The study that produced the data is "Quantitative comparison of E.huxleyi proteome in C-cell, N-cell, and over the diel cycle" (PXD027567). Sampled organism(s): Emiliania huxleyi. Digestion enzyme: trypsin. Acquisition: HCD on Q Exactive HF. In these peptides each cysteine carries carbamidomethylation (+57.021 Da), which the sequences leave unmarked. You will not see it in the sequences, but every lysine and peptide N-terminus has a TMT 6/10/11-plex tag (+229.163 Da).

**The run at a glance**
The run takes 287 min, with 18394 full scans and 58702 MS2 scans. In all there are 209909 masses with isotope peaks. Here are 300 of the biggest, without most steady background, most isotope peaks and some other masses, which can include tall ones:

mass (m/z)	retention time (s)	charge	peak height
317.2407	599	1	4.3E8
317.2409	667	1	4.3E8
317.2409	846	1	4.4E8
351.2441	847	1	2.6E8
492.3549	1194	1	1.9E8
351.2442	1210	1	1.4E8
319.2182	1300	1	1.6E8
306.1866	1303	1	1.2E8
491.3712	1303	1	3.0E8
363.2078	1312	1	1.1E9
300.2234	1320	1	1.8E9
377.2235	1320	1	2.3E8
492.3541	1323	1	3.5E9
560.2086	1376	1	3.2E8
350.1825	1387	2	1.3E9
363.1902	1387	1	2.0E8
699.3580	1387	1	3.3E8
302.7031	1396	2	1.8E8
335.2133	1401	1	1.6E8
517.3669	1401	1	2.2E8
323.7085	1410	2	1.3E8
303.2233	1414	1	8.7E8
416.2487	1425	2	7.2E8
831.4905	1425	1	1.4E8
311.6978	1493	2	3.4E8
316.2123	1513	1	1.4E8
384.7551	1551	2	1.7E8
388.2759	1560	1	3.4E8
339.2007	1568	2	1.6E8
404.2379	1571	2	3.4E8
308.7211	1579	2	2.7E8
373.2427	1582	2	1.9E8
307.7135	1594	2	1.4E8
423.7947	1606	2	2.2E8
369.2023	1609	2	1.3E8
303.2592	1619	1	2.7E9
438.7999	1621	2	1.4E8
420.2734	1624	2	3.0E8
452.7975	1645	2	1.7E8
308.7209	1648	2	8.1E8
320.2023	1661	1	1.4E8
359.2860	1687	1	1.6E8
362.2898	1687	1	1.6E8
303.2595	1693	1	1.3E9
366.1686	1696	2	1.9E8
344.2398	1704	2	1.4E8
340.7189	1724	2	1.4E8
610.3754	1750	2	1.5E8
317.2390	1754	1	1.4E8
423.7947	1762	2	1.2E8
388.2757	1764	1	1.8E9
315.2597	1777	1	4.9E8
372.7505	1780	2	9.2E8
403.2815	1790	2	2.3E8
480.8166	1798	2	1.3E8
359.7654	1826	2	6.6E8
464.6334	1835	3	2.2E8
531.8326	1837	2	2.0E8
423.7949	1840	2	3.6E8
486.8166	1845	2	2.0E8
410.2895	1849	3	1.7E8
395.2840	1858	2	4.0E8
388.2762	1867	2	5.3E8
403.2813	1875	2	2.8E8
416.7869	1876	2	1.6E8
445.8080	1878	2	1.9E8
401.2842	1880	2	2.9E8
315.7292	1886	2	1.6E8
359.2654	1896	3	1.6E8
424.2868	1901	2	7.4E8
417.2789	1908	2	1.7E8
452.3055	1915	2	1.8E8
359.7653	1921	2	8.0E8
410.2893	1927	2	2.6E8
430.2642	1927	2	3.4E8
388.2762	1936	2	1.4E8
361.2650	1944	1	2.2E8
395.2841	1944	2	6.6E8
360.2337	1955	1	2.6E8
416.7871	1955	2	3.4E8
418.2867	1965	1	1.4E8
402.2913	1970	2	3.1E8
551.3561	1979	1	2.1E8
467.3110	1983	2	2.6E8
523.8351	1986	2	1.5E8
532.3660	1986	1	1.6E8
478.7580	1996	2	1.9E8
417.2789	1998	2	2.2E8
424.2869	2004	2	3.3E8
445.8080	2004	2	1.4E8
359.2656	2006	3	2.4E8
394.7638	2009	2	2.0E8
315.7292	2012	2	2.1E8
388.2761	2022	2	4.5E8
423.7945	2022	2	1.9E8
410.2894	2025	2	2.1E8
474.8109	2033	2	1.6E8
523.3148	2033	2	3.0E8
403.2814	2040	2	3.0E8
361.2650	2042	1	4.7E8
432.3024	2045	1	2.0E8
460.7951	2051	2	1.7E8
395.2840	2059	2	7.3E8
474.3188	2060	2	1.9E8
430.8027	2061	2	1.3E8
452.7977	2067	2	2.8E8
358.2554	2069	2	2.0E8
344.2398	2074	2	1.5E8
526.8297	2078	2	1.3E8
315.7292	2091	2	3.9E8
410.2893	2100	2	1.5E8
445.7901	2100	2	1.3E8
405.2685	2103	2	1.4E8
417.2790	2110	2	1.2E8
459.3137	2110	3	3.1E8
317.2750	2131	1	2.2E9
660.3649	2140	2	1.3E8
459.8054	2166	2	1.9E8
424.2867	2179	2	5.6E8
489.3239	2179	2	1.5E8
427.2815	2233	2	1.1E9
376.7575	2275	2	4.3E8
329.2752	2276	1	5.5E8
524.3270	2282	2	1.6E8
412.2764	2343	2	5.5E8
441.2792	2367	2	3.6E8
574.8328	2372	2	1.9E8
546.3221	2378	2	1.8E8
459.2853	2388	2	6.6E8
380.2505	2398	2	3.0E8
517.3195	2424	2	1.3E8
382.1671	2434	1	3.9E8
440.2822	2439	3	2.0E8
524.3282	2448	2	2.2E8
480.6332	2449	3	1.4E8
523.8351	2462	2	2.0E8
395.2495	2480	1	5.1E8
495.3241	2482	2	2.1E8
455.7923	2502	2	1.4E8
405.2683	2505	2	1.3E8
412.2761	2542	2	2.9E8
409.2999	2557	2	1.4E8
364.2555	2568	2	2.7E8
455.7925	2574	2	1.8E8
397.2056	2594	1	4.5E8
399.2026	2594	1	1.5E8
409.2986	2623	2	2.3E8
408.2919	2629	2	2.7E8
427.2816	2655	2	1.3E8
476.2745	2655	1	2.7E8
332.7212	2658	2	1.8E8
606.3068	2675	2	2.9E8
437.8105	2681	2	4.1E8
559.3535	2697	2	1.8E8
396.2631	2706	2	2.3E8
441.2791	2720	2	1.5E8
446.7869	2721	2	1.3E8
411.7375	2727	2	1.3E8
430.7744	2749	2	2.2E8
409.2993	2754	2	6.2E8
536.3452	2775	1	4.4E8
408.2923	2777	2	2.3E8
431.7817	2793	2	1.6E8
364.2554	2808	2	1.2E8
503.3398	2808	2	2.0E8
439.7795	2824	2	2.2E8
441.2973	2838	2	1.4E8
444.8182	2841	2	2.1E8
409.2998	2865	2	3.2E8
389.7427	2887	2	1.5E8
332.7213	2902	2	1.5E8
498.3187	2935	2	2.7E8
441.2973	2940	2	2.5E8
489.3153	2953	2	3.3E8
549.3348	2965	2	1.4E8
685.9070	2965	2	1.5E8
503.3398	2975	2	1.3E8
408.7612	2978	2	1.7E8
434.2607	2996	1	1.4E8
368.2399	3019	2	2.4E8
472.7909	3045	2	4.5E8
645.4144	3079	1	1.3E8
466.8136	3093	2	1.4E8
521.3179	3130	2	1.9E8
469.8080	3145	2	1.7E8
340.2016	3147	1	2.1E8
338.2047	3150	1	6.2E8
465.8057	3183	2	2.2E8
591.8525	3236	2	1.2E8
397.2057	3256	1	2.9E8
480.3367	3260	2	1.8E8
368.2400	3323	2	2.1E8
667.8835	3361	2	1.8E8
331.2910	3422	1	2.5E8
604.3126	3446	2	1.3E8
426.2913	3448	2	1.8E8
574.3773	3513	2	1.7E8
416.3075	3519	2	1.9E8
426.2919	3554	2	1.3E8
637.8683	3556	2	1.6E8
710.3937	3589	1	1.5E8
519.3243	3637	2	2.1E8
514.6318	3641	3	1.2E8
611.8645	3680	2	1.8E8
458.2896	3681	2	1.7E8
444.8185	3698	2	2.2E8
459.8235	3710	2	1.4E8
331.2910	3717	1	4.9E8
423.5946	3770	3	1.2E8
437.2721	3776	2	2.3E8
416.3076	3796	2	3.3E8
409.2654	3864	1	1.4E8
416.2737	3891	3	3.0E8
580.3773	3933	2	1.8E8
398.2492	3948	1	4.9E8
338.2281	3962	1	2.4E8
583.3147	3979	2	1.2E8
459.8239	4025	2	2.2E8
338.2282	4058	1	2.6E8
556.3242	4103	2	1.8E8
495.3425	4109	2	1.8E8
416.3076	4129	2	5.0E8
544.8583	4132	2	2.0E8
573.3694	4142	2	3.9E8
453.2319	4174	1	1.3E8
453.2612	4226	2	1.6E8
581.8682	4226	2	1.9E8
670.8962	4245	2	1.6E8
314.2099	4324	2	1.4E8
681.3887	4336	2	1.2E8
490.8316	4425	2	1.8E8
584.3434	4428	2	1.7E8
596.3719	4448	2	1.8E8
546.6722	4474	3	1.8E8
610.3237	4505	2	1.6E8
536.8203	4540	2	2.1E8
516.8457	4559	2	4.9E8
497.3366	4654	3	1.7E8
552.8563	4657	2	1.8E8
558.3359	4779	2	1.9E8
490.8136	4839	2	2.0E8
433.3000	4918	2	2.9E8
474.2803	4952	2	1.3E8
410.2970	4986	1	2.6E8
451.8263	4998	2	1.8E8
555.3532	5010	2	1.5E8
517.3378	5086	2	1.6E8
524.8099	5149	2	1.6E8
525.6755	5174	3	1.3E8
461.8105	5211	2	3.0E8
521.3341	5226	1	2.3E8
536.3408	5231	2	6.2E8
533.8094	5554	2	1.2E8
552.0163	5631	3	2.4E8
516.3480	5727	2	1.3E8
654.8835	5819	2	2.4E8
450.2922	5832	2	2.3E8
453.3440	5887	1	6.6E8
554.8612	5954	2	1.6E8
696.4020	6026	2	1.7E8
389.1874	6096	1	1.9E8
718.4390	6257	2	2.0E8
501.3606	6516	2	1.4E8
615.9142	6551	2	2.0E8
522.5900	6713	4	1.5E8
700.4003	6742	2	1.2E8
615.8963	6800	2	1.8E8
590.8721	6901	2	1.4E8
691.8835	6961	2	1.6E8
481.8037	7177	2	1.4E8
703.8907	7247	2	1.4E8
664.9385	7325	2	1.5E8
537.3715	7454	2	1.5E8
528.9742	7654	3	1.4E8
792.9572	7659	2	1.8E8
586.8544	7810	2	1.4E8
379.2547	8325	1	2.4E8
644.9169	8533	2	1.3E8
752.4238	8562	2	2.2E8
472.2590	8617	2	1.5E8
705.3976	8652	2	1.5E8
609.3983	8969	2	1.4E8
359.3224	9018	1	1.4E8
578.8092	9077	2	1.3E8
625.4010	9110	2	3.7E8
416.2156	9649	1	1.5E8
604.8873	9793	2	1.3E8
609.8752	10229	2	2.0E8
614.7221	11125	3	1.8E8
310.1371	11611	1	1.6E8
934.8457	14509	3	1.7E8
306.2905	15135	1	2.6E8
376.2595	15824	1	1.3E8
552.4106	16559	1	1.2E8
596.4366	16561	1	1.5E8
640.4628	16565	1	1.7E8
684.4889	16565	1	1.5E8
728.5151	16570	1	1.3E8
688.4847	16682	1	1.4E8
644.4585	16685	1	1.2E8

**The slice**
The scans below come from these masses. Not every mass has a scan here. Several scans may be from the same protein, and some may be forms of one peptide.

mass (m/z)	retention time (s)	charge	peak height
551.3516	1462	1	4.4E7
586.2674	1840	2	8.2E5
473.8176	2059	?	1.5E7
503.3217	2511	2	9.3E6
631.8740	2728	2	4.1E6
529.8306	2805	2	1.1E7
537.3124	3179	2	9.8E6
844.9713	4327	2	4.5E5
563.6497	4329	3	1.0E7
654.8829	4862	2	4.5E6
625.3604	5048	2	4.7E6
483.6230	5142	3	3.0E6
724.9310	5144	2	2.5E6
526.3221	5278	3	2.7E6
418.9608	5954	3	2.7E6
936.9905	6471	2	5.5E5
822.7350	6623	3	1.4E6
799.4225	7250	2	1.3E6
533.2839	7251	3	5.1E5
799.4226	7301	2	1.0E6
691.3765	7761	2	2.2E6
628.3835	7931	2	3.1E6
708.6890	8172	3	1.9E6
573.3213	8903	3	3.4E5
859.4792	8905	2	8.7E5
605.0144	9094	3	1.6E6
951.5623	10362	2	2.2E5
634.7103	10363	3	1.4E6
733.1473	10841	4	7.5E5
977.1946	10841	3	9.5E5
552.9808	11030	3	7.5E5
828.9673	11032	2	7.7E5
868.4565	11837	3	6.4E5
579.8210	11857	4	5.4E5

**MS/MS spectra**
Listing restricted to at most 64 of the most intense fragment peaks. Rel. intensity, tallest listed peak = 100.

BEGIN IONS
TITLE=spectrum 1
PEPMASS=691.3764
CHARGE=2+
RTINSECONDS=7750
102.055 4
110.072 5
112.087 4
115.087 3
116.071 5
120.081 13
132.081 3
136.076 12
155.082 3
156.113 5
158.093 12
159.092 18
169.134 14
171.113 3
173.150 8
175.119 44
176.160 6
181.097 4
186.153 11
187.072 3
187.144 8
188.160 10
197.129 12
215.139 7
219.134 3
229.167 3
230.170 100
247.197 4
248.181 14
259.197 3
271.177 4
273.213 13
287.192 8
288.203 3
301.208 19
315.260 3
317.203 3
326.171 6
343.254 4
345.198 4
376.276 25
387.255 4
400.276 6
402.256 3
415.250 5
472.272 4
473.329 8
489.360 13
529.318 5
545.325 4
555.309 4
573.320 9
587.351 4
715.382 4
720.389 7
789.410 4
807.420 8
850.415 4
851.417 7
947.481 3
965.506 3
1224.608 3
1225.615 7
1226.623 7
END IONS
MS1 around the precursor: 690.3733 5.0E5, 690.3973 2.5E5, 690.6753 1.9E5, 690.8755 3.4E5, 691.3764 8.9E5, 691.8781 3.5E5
Proposed peptide: GQGTFSWTIR, secure
Protein: B30.2/SPRY domain-containing protein (EHUX00137_LOCUS4786, A0A7S3RMU1)
Fragment assignments:
whole tag 230.17
y(1) 175.12
Imm-W 159.09
Imm-F 120.08
y(1)-NH3 158.09
b(4) 573.32
b(6) 807.42
b(1) 287.19
b(5) 720.39
b(2) 415.25
b(6)-H2O 789.41
b(3) 472.27
a(2) 387.26
a(4) 545.33
y(2)-NH3 271.18
Imm-R-NH3 112.09
b(4)-H2O 555.31
y(2) 288.20
a(1) 259.20

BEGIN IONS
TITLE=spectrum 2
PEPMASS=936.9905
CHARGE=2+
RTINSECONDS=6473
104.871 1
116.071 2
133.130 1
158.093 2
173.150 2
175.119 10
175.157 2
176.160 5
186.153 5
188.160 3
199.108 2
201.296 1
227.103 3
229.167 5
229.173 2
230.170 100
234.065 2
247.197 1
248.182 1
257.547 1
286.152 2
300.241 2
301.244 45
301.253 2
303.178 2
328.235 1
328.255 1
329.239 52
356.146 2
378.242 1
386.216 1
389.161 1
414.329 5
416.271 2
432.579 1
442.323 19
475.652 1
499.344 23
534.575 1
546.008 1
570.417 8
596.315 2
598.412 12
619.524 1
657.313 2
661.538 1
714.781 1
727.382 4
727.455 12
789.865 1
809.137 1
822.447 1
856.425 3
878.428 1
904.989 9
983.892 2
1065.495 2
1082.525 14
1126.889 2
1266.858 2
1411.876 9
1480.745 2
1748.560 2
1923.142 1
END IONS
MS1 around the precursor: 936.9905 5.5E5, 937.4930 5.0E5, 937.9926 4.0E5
Proposed peptide: VIGVEPEENNLM(+15.99)QR, favoured
Protein: threonine ammonia-lyase (EMIHUDRAFT_454560, R1FYV6), if the peptide is right
Fragment assignments:
whole tag 230.17
b(1) 329.24
a(1) 301.24
b(3) 499.34
b(2) 442.32
y(9)-CH4SO 1082.53
b(5) 727.46
b(4) 598.41
y(1) 175.12
precursor-CH4SO^2 904.99
a(4) 570.42
a(2) 414.33
y(6)-CH4SO 727.38
EP internal 227.10
y(7)-CH4SO 856.43
y(2)-NH3 286.15
y(1)-NH3 158.09
EP-CO internal 199.11
EPE internal 356.15
y(2) 303.18
y(13)-CH4SO 1480.75
y(3)-CH4SO 386.22

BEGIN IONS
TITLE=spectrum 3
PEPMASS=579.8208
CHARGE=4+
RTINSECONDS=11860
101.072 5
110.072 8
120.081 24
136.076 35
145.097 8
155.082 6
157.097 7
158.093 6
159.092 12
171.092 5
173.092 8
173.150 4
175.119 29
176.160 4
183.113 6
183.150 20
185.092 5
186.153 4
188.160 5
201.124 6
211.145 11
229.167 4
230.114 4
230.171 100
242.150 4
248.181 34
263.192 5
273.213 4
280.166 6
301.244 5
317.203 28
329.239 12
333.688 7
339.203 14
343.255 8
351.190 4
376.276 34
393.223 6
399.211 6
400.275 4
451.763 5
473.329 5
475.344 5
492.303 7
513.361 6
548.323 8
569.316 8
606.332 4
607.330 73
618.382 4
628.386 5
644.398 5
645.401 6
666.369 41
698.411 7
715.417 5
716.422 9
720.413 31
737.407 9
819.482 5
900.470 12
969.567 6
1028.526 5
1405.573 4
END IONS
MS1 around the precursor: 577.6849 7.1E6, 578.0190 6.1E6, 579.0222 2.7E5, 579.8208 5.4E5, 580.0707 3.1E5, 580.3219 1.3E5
Proposed peptide: VYDLVTASPLQYAPGLSHR, secure
Protein: threonine ammonia-lyase (EMIHUDRAFT_454560, R1FYV6)
Fragment assignments:
whole tag 230.17
b(3) 607.33
y(6) 666.37
Imm-Y 136.08
b(4) 720.41
y(1) 175.12
PLQ internal 339.20
b(1) 329.24
y(8) 900.47
y(7) 737.41
y(5) 569.32
Imm-H 110.07
b(2) 492.30
y(6)^2 333.69
y(1)-NH3 158.09
y(3) 399.21
a(1) 301.24
Imm-Q 101.07
b(5) 819.48
y(9) 1028.53

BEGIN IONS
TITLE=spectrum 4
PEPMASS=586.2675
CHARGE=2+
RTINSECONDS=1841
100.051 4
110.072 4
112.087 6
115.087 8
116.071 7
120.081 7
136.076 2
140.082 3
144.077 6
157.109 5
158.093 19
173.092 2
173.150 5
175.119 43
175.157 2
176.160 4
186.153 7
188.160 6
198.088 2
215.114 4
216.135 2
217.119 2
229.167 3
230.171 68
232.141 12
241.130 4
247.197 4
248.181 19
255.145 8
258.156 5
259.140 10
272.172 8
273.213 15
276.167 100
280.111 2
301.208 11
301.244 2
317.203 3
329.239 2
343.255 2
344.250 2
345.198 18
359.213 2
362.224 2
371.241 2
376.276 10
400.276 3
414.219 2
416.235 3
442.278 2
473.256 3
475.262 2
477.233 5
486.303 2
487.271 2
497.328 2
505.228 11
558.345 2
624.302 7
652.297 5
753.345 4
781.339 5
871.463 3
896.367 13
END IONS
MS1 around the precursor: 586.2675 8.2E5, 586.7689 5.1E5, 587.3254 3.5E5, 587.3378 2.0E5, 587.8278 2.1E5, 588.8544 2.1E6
Proposed peptide: DCFEDTR, secure
Protein: threonine ammonia-lyase (EMIHUDRAFT_454560, R1FYV6)
Fragment assignments:
y(2) 276.17
whole tag 230.17
y(1) 175.12
y(1)-NH3 158.09
b(1) 345.20
b(5) 896.37
b(2) 505.23
y(2)-NH3 259.14
Imm-F 120.08
a(3) 624.30
Imm-R-NH3 112.09
b(3) 652.30
y(2)-H2O 258.16
y(1)-H2O 157.11
a(2) 477.23
b(4) 781.34
a(4) 753.35
a(1) 317.20

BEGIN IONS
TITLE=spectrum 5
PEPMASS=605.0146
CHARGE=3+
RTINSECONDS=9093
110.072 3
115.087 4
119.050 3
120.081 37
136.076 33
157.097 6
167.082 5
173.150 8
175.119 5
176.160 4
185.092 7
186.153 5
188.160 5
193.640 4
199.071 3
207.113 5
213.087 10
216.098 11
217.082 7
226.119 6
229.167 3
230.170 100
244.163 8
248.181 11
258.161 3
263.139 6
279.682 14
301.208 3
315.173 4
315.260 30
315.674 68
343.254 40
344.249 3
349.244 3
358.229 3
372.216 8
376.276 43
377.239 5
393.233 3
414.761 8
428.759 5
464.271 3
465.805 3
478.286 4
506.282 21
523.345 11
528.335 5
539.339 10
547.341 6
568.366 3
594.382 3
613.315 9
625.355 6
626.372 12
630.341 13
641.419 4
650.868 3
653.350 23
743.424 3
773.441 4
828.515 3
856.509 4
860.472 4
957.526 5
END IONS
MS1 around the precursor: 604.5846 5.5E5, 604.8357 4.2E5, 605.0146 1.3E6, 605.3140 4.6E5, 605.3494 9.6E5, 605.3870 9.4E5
Proposed peptide: REDLLPSFSYK, secure
Protein: threonine ammonia-lyase (EMIHUDRAFT_454560, R1FYV6)
Fragment assignments:
whole tag 230.17
b(3)^2 315.67
y(1) 376.28
Imm-F 120.08
Imm-Y 136.08
b(3) 630.34
y(3) 626.37
y(2) 539.34
b(3)-NH3 613.32
b(4)^2 372.22
b(5)^2 428.76
y(6) 957.53
y(5) 860.47
b(1)^2 193.64
y(4) 773.44
b(5) 856.51
b(4) 743.42
a(5) 828.52
b(2)^2 258.16

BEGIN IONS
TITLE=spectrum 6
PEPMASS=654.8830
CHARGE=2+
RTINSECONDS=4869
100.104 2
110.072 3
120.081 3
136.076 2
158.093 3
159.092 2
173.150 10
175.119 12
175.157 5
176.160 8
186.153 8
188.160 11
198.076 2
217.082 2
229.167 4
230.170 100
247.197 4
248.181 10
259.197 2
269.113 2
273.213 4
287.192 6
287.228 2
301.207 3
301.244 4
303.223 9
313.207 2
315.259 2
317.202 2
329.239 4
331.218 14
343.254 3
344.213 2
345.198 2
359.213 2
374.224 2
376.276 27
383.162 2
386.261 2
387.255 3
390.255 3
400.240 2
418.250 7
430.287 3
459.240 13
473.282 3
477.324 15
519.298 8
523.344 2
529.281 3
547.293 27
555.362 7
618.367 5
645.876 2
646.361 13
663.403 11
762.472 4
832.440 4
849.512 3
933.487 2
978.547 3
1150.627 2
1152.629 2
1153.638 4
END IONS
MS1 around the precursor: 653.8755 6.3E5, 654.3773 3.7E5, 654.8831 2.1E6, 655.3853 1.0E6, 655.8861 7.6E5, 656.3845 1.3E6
Proposed peptide: TSEVWTK, secure
Protein: B30.2/SPRY domain-containing protein (EHUX00137_LOCUS4786, A0A7S3RMU1)
Fragment assignments:
whole tag 230.17
y(1) 376.28
b(3) 547.29
y(2) 477.32
b(1) 331.22
b(4) 646.36
y(3) 663.40
a(1) 303.22
a(3) 519.30
b(2) 418.25
a(4) 618.37
y(4) 762.47
b(5) 832.44
y(6) 978.55
a(2) 390.26
b(3)-H2O 529.28
precursor-H2O^2 645.88
b(2)-H2O 400.24
Imm-W 159.09
b(6) 933.49

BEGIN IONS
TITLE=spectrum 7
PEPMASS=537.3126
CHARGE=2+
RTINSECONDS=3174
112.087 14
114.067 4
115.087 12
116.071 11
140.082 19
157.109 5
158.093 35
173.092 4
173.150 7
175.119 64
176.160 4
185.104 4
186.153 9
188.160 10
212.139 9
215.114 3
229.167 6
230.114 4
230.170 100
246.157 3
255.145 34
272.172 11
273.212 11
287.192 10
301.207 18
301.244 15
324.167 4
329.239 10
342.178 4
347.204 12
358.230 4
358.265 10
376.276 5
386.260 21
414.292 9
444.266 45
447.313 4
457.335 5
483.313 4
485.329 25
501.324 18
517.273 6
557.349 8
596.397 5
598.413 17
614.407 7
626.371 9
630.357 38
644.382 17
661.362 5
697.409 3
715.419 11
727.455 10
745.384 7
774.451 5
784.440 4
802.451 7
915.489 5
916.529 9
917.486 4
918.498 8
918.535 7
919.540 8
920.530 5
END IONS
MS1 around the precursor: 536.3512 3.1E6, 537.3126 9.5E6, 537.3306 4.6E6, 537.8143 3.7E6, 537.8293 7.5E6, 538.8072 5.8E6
Proposed peptide: VDLSASPR, secure
Protein: B30.2/SPRY domain-containing protein (EHUX00137_LOCUS4786, A0A7S3RMU1)
Fragment assignments:
whole tag 230.17
y(1) 175.12
b(2) 444.27
y(6) 630.36
y(1)-NH3 158.09
y(2)-NH3 255.15
b(4) 644.38
a(1) 301.24
Imm-R-NH3 112.09
y(2) 272.17
b(5) 715.42
b(1) 329.24
b(4)-H2O 626.37
b(3) 557.35
b(6) 802.45
y(7) 745.38
y(5) 517.27
y(1)-H2O 157.11
a(6) 774.45
b(6)-H2O 784.44
y(3)-NH3 342.18
b(5)-H2O 697.41

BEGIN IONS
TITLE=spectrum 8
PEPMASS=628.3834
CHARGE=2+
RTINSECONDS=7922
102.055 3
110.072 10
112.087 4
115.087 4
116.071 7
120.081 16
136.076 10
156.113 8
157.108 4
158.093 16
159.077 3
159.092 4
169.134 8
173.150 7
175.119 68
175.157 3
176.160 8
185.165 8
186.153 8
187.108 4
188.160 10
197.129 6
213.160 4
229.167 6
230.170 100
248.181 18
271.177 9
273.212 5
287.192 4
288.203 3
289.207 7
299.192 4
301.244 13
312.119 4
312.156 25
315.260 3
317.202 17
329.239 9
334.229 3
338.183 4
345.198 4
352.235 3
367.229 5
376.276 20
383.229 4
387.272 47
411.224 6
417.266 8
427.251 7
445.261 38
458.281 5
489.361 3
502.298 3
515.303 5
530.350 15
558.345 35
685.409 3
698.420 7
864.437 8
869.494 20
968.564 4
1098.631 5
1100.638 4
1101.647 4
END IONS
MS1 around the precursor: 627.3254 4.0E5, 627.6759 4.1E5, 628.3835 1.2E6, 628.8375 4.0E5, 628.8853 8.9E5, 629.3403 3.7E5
Proposed peptide: SQLPVDVLR, secure
Protein: RME1A, RME-1/EHD family protein (RME1A-1, R1EYW4)
Fragment assignments:
whole tag 230.17
y(1) 175.12
y(3) 387.27
b(2) 445.26
b(3) 558.35
PVD internal 312.16
b(6) 869.49
b(1) 317.20
y(1)-NH3 158.09
a(3) 530.35
y(2)-NH3 271.18
PV-CO internal 169.13
VL-CO internal 185.17
a(2) 417.27
y(6) 698.42
a(1) 289.21
b(2)-H2O 427.25
PVDV internal 411.22
PV internal 197.13
VL internal 213.16
b(7) 968.56
Imm-R-NH3 112.09
y(1)-H2O 157.11
y(2) 288.20
y(4) 502.30

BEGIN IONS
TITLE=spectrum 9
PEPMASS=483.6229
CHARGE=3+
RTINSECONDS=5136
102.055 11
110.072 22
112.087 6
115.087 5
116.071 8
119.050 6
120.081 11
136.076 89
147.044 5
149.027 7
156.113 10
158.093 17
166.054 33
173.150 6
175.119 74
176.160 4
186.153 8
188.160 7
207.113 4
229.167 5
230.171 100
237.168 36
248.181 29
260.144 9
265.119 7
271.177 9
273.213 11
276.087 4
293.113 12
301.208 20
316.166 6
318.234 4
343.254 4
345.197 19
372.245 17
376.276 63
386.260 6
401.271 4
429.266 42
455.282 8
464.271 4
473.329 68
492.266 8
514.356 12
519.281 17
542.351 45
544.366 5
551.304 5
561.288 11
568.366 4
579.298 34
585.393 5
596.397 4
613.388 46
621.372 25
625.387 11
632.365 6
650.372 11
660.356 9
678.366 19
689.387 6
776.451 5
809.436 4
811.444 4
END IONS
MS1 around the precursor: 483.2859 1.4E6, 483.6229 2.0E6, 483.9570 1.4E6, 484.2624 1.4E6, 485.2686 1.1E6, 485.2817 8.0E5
Proposed peptide: AQLAYEAPK, secure
Protein: B30.2/SPRY domain-containing protein (EHUX00137_LOCUS4786, A0A7S3RMU1)
Fragment assignments:
whole tag 230.17
Imm-Y 136.08
y(2) 473.33
y(1) 376.28
b(4) 613.39
b(3) 542.35
b(2) 429.27
y(2)^2 237.17
b(1) 301.21
a(3) 514.36
Imm-E 102.06
a(1) 273.21
b(5) 776.45
a(4) 585.39
y(3) 544.37
a(2) 401.27

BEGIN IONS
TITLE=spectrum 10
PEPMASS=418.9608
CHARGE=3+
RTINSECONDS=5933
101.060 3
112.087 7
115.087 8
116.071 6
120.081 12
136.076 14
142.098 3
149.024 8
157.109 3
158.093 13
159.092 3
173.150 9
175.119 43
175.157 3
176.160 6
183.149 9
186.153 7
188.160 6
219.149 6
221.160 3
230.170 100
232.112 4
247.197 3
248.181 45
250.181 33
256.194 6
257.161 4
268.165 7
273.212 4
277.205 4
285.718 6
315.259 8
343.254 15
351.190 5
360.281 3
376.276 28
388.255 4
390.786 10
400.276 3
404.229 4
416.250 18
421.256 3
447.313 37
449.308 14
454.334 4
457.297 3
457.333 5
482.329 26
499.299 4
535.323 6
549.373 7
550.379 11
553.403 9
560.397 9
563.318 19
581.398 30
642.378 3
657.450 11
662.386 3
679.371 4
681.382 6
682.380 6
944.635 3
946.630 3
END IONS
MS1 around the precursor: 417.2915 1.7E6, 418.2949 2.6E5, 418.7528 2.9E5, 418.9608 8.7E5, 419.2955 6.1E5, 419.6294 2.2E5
Proposed peptide: IRVPLAK, secure
Protein: threonine ammonia-lyase (EMIHUDRAFT_454560, R1FYV6)
Fragment assignments:
whole tag 230.17
y(2) 447.31
b(2)^2 250.18
b(3)-NH3 581.40
y(1) 376.28
b(2)-NH3 482.33
b(1) 343.25
y(4) 657.45
y(3) 560.40
a(1) 315.26
Imm-R-NH3 112.09

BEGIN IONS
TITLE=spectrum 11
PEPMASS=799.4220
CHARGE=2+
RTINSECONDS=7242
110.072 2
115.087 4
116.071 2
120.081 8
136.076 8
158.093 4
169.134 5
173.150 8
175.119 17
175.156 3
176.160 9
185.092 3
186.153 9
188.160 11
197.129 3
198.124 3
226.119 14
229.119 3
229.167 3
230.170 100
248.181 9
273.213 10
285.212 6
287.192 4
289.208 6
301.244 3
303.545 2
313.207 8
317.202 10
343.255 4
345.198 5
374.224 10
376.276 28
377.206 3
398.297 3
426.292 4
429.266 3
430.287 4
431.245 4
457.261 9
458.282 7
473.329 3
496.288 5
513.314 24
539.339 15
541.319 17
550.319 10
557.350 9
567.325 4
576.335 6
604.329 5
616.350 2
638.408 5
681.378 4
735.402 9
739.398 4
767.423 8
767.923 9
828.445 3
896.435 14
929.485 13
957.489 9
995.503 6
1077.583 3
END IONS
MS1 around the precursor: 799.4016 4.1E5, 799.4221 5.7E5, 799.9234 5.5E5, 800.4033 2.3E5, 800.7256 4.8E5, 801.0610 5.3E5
Proposed peptide: SGM(+15.99)FYEVYK, secure
Protein: threonine ammonia-lyase (EMIHUDRAFT_454560, R1FYV6)
Fragment assignments:
whole tag 230.17
y(1) 376.28
y(2) 539.34
b(6)-CH4SO 896.44
b(2) 374.22
b(1) 317.20
precursor-CH4SO^2+i 767.92
b(3)-CH4SO 457.26
Imm-Y 136.08
Imm-F 120.08
precursor-CH4SO^2 767.42
b(7)-CH4SO 995.50
a(1) 289.21
y(3) 638.41
b(4)-CH4SO 604.33
y(6) 1077.58

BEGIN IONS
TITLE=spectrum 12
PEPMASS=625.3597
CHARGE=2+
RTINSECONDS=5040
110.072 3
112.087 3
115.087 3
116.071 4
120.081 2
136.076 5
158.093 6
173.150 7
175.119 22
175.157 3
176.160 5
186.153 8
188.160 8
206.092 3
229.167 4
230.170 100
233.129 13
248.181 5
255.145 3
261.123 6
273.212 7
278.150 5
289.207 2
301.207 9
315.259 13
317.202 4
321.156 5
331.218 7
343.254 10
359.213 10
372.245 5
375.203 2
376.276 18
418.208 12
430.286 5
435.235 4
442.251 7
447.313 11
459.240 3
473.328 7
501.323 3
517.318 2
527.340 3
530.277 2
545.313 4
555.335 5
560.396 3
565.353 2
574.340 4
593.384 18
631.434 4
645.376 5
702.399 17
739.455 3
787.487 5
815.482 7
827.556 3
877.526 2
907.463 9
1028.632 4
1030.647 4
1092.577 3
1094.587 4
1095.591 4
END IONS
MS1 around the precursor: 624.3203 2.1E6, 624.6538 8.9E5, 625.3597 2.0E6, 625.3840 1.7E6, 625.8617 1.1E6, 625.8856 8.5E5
Proposed peptide: ISSGAGLPYR, secure
Protein: threonine ammonia-lyase (EMIHUDRAFT_454560, R1FYV6)
Fragment assignments:
whole tag 230.17
y(1) 175.12
b(6) 702.40
a(1) 315.26
y(3)-NH3 418.21
b(1) 343.25
y(9) 907.46
b(7) 815.48
y(1)-NH3 158.09
b(2) 430.29
b(5) 645.38
y(2)-NH3 321.16
a(7) 787.49
Imm-Y 136.08
y(3) 435.24
b(4) 574.34
Imm-R-NH3 112.09
b(3) 517.32

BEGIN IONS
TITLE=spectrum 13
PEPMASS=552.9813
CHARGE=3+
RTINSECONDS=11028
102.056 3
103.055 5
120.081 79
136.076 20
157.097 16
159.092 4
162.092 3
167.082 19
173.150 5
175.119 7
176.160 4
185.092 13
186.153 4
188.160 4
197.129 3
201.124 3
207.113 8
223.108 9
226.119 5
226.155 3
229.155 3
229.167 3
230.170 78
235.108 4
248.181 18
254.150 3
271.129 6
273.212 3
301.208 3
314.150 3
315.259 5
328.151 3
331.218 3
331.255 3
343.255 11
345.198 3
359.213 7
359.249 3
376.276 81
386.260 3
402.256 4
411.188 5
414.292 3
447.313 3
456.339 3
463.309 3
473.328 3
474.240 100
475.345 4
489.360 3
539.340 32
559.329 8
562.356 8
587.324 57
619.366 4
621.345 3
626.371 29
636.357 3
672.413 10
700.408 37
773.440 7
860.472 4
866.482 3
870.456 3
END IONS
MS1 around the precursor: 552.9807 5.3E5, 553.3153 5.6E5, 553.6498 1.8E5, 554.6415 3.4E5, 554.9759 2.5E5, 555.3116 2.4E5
Compared with scan 5, the neutral mass is about 156.10 Da lighter. Recurring here: that scan's y(1), y(2), y(3), y(4) and y(5). Shifted by that mass: scan 5's b(3) to 474.24 (b(2) here), b(4) to 587.32 (b(3) here), b(5) to 700.41 (b(4) here).
Proposed peptide: EDLLPSFSYK, secure
Protein: threonine ammonia-lyase (EMIHUDRAFT_454560, R1FYV6)
Fragment assignments:
b(2) 474.24
y(1) 376.28
Imm-F 120.08
whole tag 230.17
b(3) 587.32
b(4) 700.41
y(2) 539.34
y(3) 626.37
Imm-Y 136.08
PS-H2O internal 167.08
PS-CO internal 157.10
PS internal 185.09
a(4) 672.41
SF-CO internal 207.11
a(3) 559.33
b(1) 359.21
y(4) 773.44
y(5) 860.47
SF internal 235.11
a(1) 331.22
b(6)-H2O 866.48
y(1)-NH3 359.25
Imm-E 102.06

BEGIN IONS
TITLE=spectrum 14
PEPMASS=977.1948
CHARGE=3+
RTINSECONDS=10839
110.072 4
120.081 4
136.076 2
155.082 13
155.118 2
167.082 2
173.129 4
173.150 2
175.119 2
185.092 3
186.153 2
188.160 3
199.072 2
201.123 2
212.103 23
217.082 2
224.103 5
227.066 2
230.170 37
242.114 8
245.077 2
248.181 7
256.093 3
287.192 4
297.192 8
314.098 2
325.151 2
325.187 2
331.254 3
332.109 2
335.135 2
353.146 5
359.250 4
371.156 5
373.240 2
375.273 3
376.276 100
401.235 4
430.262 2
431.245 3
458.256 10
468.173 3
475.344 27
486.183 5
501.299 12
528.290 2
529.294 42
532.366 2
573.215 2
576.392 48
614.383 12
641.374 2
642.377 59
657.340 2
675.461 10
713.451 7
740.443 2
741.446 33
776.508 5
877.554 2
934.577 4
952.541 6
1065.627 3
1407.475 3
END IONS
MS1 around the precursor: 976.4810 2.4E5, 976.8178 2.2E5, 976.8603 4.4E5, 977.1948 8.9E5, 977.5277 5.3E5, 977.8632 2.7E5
Proposed peptide: GNGALVPGGLPGSEDSLEDGTTVTVK as its M+1 isotope, secure
Protein: B30.2/SPRY domain-containing protein (EHUX00137_LOCUS4786, A0A7S3RMU1)
Fragment assignments:
y(1) 376.28
b(5) 642.38
y(3) 576.39
b(4) 529.29
whole tag 230.17
b(6) 741.45
y(2) 475.34
PGG internal 212.10
PG internal 155.08
a(4) 501.30
a(5) 614.38
y(4) 675.46
b(3) 458.26
PGS internal 242.11
a(6) 713.45
b(9) 952.54
PGSED internal 486.18
y(5) 776.51
PGSE internal 371.16
PGS-H2O internal 224.10
y(7) 934.58
SL-CO internal 173.13
b(2) 401.24
b(1) 287.19
y(1)-NH3 359.25
b(10) 1065.63
SE internal 217.08
SE-H2O internal 199.07
a(3) 430.26
PGGL internal 325.19
ED internal 245.08
SED-H2O internal 314.10
ED-H2O internal 227.07
SED internal 332.11
SL internal 201.12
y(6) 877.55
PGSEDS internal 573.22
a(2) 373.24

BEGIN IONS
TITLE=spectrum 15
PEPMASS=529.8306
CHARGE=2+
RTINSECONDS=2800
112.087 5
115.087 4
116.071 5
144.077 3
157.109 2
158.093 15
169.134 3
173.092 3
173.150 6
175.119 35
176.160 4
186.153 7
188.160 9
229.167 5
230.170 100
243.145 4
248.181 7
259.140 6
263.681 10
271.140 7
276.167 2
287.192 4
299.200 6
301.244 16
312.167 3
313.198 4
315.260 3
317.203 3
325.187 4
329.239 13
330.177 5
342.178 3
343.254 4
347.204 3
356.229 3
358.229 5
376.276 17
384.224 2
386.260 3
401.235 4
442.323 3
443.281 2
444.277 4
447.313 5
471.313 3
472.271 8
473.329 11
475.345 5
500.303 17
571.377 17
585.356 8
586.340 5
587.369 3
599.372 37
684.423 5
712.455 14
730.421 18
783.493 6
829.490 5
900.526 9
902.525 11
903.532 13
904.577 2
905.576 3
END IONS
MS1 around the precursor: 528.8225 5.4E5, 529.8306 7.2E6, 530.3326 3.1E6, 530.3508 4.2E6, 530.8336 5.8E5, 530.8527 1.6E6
Proposed peptide: VGGGVIATR, secure
Protein: B30.2/SPRY domain-containing protein (EHUX00137_LOCUS4786, A0A7S3RMU1)
Fragment assignments:
whole tag 230.17
b(5) 599.37
y(1) 175.12
y(8) 730.42
b(4) 500.30
a(5) 571.38
a(1) 301.24
y(1)-NH3 158.09
b(6) 712.46
b(1) 329.24
GGGV internal 271.14
y(2)-NH3 259.14
b(7) 783.49
y(3)-NH3 330.18
Imm-R-NH3 112.09
y(3) 347.20
b(2) 386.26
b(3) 443.28
y(2) 276.17
y(1)-H2O 157.11

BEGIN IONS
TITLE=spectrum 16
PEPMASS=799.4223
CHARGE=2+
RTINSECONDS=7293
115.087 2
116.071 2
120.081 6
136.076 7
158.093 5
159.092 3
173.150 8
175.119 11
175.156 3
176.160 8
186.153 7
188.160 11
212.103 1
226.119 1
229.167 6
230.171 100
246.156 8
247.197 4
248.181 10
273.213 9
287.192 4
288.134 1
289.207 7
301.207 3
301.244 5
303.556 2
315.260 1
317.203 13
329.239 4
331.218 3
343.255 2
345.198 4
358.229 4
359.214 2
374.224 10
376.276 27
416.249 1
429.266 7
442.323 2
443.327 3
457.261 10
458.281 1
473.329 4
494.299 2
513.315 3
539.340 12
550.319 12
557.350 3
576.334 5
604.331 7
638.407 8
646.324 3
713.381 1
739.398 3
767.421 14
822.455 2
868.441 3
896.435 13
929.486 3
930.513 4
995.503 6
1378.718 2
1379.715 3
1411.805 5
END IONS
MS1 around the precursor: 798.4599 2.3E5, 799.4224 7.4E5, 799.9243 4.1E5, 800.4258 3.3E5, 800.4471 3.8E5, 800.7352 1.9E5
Same precursor as scan 11. The peaks in common include that scan's b(1), b(2), y(1), y(2) and y(3).
Proposed peptide: SGM(+15.99)FYEVYK, secure
Protein: threonine ammonia-lyase (EMIHUDRAFT_454560, R1FYV6)
Fragment assignments:
whole tag 230.17
y(1) 376.28
precursor-CH4SO^2 767.42
b(1) 317.20
b(6)-CH4SO 896.44
y(2) 539.34
b(3)-CH4SO 457.26
b(2) 374.22
y(3) 638.41
b(4)-CH4SO 604.33
a(1) 289.21
Imm-Y 136.08
b(7)-CH4SO 995.50
Imm-F 120.08
y(5) 930.51

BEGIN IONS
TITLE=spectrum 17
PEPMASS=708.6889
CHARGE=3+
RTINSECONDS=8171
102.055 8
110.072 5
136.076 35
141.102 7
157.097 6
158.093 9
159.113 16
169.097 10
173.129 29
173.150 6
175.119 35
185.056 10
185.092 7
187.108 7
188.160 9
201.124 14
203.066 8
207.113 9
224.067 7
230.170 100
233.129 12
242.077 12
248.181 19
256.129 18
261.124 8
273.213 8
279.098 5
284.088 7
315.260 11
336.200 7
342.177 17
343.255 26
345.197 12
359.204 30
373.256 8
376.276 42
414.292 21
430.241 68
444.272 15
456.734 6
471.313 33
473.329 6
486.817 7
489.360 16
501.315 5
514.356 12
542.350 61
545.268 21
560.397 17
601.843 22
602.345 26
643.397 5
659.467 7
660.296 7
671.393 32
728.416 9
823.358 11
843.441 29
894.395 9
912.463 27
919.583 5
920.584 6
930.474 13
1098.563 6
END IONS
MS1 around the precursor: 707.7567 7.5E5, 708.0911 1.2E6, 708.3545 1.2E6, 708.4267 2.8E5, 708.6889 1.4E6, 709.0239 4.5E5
Proposed peptide: LAGAEGDSVSLAYDDAPSR as its M+1 isotope, secure
Protein: B30.2/SPRY domain-containing protein (EHUX00137_LOCUS4786, A0A7S3RMU1)
Fragment assignments:
whole tag 230.17
y(4) 430.24
b(4) 542.35
Imm-Y 136.08
y(1) 175.12
b(3) 471.31
b(5) 671.39
y(3) 359.20
b(7) 843.44
SL-CO internal 173.13
b(8)-H2O 912.46
b(1) 343.26
y(5) 545.27
b(2) 414.29
APS internal 256.13
y(3)-NH3 342.18
SV-CO internal 159.11
SL internal 201.12
b(8) 930.47
a(4) 514.36
y(7) 823.36
a(1) 315.26
DS-H2O internal 185.06
AP internal 169.10
y(1)-NH3 158.09
b(6) 728.42
y(4)-NH3^2 207.11
y(8) 894.40
DS internal 203.07
Imm-E 102.06
AP-CO internal 141.10
PS internal 185.09
SV internal 187.11
y(6) 660.30
b(10)-H2O 1098.56
PS-CO internal 157.10
a(5) 643.40
YD internal 279.10

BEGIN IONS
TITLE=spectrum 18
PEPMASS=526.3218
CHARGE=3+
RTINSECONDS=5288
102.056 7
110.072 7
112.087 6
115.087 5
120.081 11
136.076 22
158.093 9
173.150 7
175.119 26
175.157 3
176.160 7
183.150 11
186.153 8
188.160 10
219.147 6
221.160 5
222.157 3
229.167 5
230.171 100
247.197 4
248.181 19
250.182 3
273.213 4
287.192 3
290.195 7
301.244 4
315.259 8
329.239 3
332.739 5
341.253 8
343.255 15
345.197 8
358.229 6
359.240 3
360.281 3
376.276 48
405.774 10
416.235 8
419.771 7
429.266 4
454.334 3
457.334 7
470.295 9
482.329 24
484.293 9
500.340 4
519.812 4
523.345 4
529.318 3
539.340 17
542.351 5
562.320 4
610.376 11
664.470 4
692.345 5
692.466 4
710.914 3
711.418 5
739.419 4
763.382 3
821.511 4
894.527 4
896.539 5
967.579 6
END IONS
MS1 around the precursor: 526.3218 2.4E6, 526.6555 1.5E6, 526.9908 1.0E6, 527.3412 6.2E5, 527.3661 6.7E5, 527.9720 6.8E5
Proposed peptide: IRPIEEAYK, secure
Protein: RME1A, RME-1/EHD family protein (RME1A-1, R1EYW4)
Fragment assignments:
whole tag 230.17
y(1) 376.28
b(2)-NH3 482.33
Imm-Y 136.08
y(2) 539.34
b(1) 343.26
y(3) 610.38
b(6)^2 484.29
a(1) 315.26
b(5)^2 419.77
b(3)-NH3^2 290.20
Imm-E 102.06
b(6) 967.58
Imm-R-NH3 112.09
b(7)^2 519.81
b(4)-NH3 692.47
y(4) 739.42
b(5)-NH3 821.51
b(2)^2 250.18

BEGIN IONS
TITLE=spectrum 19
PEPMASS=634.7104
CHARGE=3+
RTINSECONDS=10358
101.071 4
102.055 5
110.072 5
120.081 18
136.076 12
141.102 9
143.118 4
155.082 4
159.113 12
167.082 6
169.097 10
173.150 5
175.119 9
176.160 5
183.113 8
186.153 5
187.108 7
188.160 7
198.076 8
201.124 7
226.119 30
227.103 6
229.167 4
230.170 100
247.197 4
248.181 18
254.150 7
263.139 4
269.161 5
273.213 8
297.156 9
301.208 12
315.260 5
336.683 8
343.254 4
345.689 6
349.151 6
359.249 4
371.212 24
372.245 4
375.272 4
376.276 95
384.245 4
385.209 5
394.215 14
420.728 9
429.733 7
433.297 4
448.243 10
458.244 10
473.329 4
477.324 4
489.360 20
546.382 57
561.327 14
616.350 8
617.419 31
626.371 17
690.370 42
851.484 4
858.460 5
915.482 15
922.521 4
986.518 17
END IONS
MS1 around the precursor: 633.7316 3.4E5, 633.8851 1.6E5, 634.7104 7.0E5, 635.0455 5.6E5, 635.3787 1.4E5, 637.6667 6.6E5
Proposed peptide: AM(+15.99)LEPAGAISVAGLK, secure
Protein: threonine ammonia-lyase (EMIHUDRAFT_454560, R1FYV6)
Fragment assignments:
whole tag 230.17
y(1) 376.28
y(3) 546.38
b(4) 690.37
y(4) 617.42
PAG internal 226.12
y(2) 489.36
b(4)-CH4SO 626.37
b(8) 986.52
b(7) 915.48
b(3) 561.33
SV-CO internal 159.11
b(1) 301.21
b(2) 448.24
PA internal 169.10
PAGA internal 297.16
PA-CO internal 141.10
IS-H2O internal 183.11
a(1) 273.21
SV internal 187.11
IS internal 201.12
EP internal 227.10
b(6) 858.46
Imm-E 102.06
b(8)-CH4SO 922.52
b(7)-CH4SO 851.48
b(2)-CH4SO 384.25
y(1)-NH3 359.25

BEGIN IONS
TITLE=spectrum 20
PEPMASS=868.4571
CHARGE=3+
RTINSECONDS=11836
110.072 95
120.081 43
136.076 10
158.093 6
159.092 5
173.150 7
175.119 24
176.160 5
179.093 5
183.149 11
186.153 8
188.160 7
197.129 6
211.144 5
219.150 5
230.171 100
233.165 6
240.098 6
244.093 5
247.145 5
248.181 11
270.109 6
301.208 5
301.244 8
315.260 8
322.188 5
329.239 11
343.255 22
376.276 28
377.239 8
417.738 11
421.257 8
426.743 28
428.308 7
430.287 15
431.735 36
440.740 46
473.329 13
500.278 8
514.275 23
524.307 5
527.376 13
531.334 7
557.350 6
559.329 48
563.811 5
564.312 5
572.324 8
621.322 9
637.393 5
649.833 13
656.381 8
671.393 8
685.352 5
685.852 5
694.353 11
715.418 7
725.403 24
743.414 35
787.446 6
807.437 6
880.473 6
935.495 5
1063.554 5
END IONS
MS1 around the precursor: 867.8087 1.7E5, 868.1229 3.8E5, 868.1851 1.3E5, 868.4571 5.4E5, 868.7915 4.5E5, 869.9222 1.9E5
Proposed peptide: LSEPSHFVDGAAVQQLGSEVFR as its M+1 isotope, secure
Protein: threonine ammonia-lyase (EMIHUDRAFT_454560, R1FYV6)
Fragment assignments:
whole tag 230.17
Imm-H 110.07
b(3) 559.33
b(6)^2 440.74
Imm-F 120.08
b(6)-H2O^2 431.74
b(5) 743.41
b(5)-H2O 725.40
y(1) 175.12
b(7)^2 514.28
b(1) 343.26
b(2) 430.29
b(10)^2 649.83
y(6) 694.35
b(9)^2 621.32
a(1) 315.26
y(3) 421.26
b(4) 656.38
a(5) 715.42
a(3) 531.33
b(6) 880.47
y(7) 807.44
y(1)-NH3 158.09
b(8)^2+i 564.31
y(9) 1063.55
b(8)^2 563.81
b(11)^2+i 685.85
DGA internal 244.09
y(2) 322.19
FV internal 247.15
FV-CO internal 219.15
y(8) 935.50
b(11)^2 685.35

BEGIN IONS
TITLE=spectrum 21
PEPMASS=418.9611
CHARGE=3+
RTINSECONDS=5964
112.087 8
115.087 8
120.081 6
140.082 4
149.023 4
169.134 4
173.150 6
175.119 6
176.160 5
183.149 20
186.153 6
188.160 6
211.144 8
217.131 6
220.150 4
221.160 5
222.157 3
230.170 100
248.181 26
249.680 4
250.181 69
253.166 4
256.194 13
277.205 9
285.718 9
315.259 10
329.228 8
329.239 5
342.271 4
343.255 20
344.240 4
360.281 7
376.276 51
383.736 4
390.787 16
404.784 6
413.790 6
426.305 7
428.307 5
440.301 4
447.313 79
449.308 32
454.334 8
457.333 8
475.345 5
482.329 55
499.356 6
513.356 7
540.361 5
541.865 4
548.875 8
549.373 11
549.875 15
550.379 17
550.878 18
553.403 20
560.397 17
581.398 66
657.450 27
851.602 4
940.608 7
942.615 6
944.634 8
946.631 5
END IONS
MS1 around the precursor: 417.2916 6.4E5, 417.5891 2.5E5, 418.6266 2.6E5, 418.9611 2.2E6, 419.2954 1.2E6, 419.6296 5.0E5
The same precursor as scan 10. Recurring here: that scan's b(1), b(2)^2, y(1), y(2), y(3) and y(4).
Proposed peptide: IRVPLAK, secure
Protein: threonine ammonia-lyase (EMIHUDRAFT_454560, R1FYV6)
Fragment assignments:
whole tag 230.17
y(2) 447.31
b(2)^2 250.18
b(3)-NH3 581.40
b(2)-NH3 482.33
y(1) 376.28
y(4) 657.45
PL-CO internal 183.15
b(1) 343.26
y(3) 560.40
a(1) 315.26
Imm-R-NH3 112.09
PL internal 211.14
y(4)^2 329.23
b(5)^2 404.78
b(2) 499.36
b(6)^2 440.30

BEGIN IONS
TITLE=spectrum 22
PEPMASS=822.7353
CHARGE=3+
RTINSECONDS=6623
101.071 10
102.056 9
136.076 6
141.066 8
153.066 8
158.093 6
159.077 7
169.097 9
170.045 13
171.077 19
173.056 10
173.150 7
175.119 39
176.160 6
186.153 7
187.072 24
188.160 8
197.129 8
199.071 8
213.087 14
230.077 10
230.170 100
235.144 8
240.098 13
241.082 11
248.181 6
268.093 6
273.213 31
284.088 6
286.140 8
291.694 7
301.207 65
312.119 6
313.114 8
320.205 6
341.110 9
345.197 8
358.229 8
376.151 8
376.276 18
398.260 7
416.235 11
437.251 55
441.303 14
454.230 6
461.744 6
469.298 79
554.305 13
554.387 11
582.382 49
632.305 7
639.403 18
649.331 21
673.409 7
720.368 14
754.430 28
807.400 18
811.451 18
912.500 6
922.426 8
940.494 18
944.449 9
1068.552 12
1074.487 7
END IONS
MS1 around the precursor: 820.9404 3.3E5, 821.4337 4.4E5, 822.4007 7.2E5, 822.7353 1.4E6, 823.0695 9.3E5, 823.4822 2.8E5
Proposed peptide: APALGDGEQLESM(+15.99)DSAPDYVR, probable
Protein: threonine ammonia-lyase (EMIHUDRAFT_454560, R1FYV6)
Fragment assignments:
whole tag 230.17
b(3) 469.30
b(1) 301.21
y(3) 437.25
b(4) 582.38
y(1) 175.12
a(1) 273.21
b(6) 754.43
GE internal 187.07
y(5) 649.33
b(7) 811.45
y(7) 807.40
b(8) 940.49
b(5) 639.40
a(3) 441.30
PD internal 213.09
y(6) 720.37
b(9) 1068.55
a(4) 554.39
GDG internal 230.08
Imm-Q 101.07
GD internal 173.06
Imm-E 102.06
PA internal 169.10
y(8) 922.43
PDY internal 376.15
LGD internal 286.14
SA-H2O internal 141.07
y(5)-NH3 632.31
SA internal 159.08
b(2) 398.26
y(20)-H2O^2 1074.49
Imm-Y 136.08
PALGD internal 454.23
a(8) 912.50
y(1)-NH3 158.09

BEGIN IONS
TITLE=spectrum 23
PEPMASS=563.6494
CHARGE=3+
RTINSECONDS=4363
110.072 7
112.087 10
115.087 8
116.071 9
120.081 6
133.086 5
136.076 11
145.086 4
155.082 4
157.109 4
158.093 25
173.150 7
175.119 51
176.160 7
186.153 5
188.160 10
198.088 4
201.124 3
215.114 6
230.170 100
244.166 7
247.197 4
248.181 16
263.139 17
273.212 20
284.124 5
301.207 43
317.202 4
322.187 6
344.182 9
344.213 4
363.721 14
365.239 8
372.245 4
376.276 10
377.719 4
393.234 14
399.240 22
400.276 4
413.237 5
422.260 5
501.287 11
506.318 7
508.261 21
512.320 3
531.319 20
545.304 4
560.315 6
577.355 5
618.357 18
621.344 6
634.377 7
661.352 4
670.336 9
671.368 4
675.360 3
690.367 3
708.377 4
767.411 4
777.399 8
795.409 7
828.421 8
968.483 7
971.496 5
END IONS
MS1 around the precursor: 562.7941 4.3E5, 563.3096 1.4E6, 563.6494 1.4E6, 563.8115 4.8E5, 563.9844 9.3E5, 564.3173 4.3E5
Proposed peptide: YLAGARPGELAGER, probable
Protein: threonine ammonia-lyase (EMIHUDRAFT_454560, R1FYV6)
Fragment assignments:
whole tag 230.17
y(1) 175.12
y(1)-NH3 158.09
b(1) 393.23
Imm-Y 136.08
Imm-R-NH3 112.09
y(8) 828.42
a(1) 365.24
b(4) 634.38
b(2) 506.32
b(6)-H2O^2 422.26
b(3) 577.36
PGE internal 284.12
y(5) 545.30
y(1)-H2O 157.11

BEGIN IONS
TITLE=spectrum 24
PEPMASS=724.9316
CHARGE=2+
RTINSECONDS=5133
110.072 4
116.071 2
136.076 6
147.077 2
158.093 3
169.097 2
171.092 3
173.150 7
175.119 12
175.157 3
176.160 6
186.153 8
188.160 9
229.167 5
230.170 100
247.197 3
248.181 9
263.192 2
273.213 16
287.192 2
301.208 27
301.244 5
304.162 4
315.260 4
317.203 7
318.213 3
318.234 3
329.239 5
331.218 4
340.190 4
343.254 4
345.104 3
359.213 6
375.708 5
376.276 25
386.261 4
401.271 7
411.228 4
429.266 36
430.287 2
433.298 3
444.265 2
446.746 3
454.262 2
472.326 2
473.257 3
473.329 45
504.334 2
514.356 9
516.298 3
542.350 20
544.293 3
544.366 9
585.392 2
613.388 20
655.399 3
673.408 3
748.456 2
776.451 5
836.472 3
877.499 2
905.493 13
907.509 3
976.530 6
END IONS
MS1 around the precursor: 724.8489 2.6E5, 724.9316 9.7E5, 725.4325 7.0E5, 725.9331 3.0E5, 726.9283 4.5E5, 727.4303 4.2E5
The same neutral mass as scan 9, at another charge and at about the same time. Shared peaks include that scan's b(1), b(2), b(3), b(4), b(5), y(1), y(2) and y(3).
Proposed peptide: AQLAYEAPK, secure
Protein: B30.2/SPRY domain-containing protein (EHUX00137_LOCUS4786, A0A7S3RMU1)
Fragment assignments:
whole tag 230.17
y(2) 473.33
b(2) 429.27
b(1) 301.21
y(1) 376.28
b(3) 542.35
b(4) 613.39
a(1) 273.21
b(6) 905.49
y(3) 544.37
a(3) 514.36
a(2) 401.27
Imm-Y 136.08
b(7) 976.53
b(5) 776.45
y(4) 673.41
y(6) 907.51
y(5) 836.47
y(4)-H2O 655.40
a(4) 585.39
a(6) 877.50
y(6)^2 454.26
a(5) 748.46
AP internal 169.10

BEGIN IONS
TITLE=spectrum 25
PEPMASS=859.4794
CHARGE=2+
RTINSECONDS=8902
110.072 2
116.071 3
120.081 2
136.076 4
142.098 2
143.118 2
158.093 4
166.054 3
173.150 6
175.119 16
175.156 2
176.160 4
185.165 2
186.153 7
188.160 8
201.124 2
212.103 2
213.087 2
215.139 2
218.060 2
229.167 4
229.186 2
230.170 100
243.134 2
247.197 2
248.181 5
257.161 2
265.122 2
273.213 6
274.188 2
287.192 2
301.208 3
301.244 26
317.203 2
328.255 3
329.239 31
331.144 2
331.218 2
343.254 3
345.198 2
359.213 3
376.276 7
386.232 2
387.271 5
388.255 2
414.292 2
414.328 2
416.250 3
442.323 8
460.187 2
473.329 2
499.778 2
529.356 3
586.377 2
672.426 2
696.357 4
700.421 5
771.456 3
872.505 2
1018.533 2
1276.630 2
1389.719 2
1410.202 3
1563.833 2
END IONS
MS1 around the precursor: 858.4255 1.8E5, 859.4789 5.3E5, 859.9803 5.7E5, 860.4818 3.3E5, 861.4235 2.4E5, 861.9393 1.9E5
Proposed peptide: VISGNATCGLEIVR, secure
Protein: threonine ammonia-lyase (EMIHUDRAFT_454560, R1FYV6)
Fragment assignments:
whole tag 230.17
b(1) 329.24
a(1) 301.24
y(1) 175.12
b(2) 442.32
y(3) 387.27
b(5) 700.42
y(1)-NH3 158.09
b(3) 529.36
b(6) 771.46
y(2) 274.19
a(2) 414.33
CGL internal 331.14
y(12) 1276.63
b(4) 586.38
y(2)-NH3 257.16
y(9) 1018.53
b(7) 872.51
CGLE internal 460.19
y(13) 1389.72
a(5) 672.43

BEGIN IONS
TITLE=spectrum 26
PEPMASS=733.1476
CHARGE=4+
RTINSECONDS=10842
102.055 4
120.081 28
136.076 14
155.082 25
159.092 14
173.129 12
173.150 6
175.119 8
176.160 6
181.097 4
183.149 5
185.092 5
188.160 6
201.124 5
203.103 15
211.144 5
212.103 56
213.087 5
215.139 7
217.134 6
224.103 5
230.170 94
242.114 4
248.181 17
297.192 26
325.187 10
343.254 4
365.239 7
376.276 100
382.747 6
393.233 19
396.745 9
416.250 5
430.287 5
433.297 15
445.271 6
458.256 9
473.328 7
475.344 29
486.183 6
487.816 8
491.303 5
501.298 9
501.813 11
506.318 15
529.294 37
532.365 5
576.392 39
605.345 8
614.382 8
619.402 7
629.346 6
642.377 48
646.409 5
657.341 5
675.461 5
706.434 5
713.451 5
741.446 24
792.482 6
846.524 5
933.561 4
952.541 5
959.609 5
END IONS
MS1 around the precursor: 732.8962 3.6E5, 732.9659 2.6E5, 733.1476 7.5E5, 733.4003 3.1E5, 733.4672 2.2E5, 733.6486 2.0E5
Proposed peptide: GNGALVPGGLPGSEDSLEDGTTVTVK as its M+1 isotope, probable
Protein: B30.2/SPRY domain-containing protein (EHUX00137_LOCUS4786, A0A7S3RMU1)
Fragment assignments:
y(1) 376.28
whole tag 230.17
PGG internal 212.10
b(5) 642.38
y(3) 576.39
b(4) 529.29
y(2) 475.34
b(6) 741.45
PGGL internal 325.19
a(4) 501.30
b(3) 458.26
a(5) 614.38
PGSED internal 486.18
PGS-H2O internal 224.10
y(4) 675.46
a(6) 713.45
b(9) 952.54
PGS internal 242.11
Imm-E 102.06

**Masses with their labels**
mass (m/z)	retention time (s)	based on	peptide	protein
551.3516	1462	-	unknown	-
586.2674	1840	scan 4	DCFEDTR	threonine ammonia-lyase (R1FYV6)
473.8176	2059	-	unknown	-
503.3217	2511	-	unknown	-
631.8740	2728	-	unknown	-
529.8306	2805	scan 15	VGGGVIATR	B30.2/SPRY domain-containing protein (A0A7S3RMU1)
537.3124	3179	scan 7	VDLSASPR	B30.2/SPRY domain-containing protein (A0A7S3RMU1)
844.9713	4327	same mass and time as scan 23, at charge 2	YLAGARPGELAGER	threonine ammonia-lyase (R1FYV6)
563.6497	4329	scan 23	YLAGARPGELAGER	threonine ammonia-lyase (R1FYV6)
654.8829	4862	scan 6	TSEVWTK	B30.2/SPRY domain-containing protein (A0A7S3RMU1)
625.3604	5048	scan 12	ISSGAGLPYR	threonine ammonia-lyase (R1FYV6)
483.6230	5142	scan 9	AQLAYEAPK	B30.2/SPRY domain-containing protein (A0A7S3RMU1)
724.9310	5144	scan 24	AQLAYEAPK	B30.2/SPRY domain-containing protein (A0A7S3RMU1)
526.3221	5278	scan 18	IRPIEEAYK	RME1A-1
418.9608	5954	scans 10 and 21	IRVPLAK	threonine ammonia-lyase (R1FYV6)
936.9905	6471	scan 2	VIGVEPEENNLM(+15.99)QR (uncertain)	threonine ammonia-lyase (R1FYV6), if the peptide is right
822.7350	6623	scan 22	APALGDGEQLESM(+15.99)DSAPDYVR	threonine ammonia-lyase (R1FYV6)
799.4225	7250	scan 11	SGM(+15.99)FYEVYK	threonine ammonia-lyase (R1FYV6)
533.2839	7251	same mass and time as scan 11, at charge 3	SGM(+15.99)FYEVYK	threonine ammonia-lyase (R1FYV6)
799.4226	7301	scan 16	SGM(+15.99)FYEVYK	threonine ammonia-lyase (R1FYV6)
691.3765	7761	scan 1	GQGTFSWTIR	B30.2/SPRY domain-containing protein (A0A7S3RMU1)
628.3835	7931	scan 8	SQLPVDVLR	RME1A-1
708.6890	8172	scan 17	LAGAEGDSVSLAYDDAPSR as its M+1 isotope	B30.2/SPRY domain-containing protein (A0A7S3RMU1)
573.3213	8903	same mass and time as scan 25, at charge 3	VISGNATCGLEIVR	threonine ammonia-lyase (R1FYV6)
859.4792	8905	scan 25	VISGNATCGLEIVR	threonine ammonia-lyase (R1FYV6)
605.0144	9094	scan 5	REDLLPSFSYK	threonine ammonia-lyase (R1FYV6)
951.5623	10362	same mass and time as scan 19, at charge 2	AM(+15.99)LEPAGAISVAGLK	threonine ammonia-lyase (R1FYV6)
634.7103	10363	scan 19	AM(+15.99)LEPAGAISVAGLK	threonine ammonia-lyase (R1FYV6)
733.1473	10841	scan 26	GNGALVPGGLPGSEDSLEDGTTVTVK as its M+1 isotope	B30.2/SPRY domain-containing protein (A0A7S3RMU1)
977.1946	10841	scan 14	GNGALVPGGLPGSEDSLEDGTTVTVK as its M+1 isotope	B30.2/SPRY domain-containing protein (A0A7S3RMU1)
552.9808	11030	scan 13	EDLLPSFSYK	threonine ammonia-lyase (R1FYV6)
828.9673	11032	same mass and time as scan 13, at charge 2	EDLLPSFSYK	threonine ammonia-lyase (R1FYV6)
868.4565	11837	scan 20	LSEPSHFVDGAAVQQLGSEVFR as its M+1 isotope	threonine ammonia-lyase (R1FYV6)
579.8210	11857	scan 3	VYDLVTASPLQYAPGLSHR	threonine ammonia-lyase (R1FYV6)

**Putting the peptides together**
- Scans 1, 6, 7, 9, 14, 15, 17, 24 and 26: 7 peptides of B30.2/SPRY domain-containing protein (EHUX00137_LOCUS4786, A0A7S3RMU1). These scans cover residues 19-27, 42-50, 75-84, 131-156, 193-200, 229-247 and 264-270 of its 284 residues.
- Scans 3, 4, 5, 10, 11, 12, 13, 16, 19, 20, 21, 22, 23 and 25: 12 peptides of threonine ammonia-lyase (EMIHUDRAFT_454560, R1FYV6). These scans cover residues 13-29, 43-63, 70-88, 97-107, 220-233, 341-362, 385-406, 464-472 and 532-545 of its 625 residues. Scan 2 may belong here too.
- Scans 8 and 18: 2 peptides of RME1A, RME-1/EHD family protein (RME1A-1, R1EYW4). These scans cover residues 26-34 and 500-508 of its 562 residues.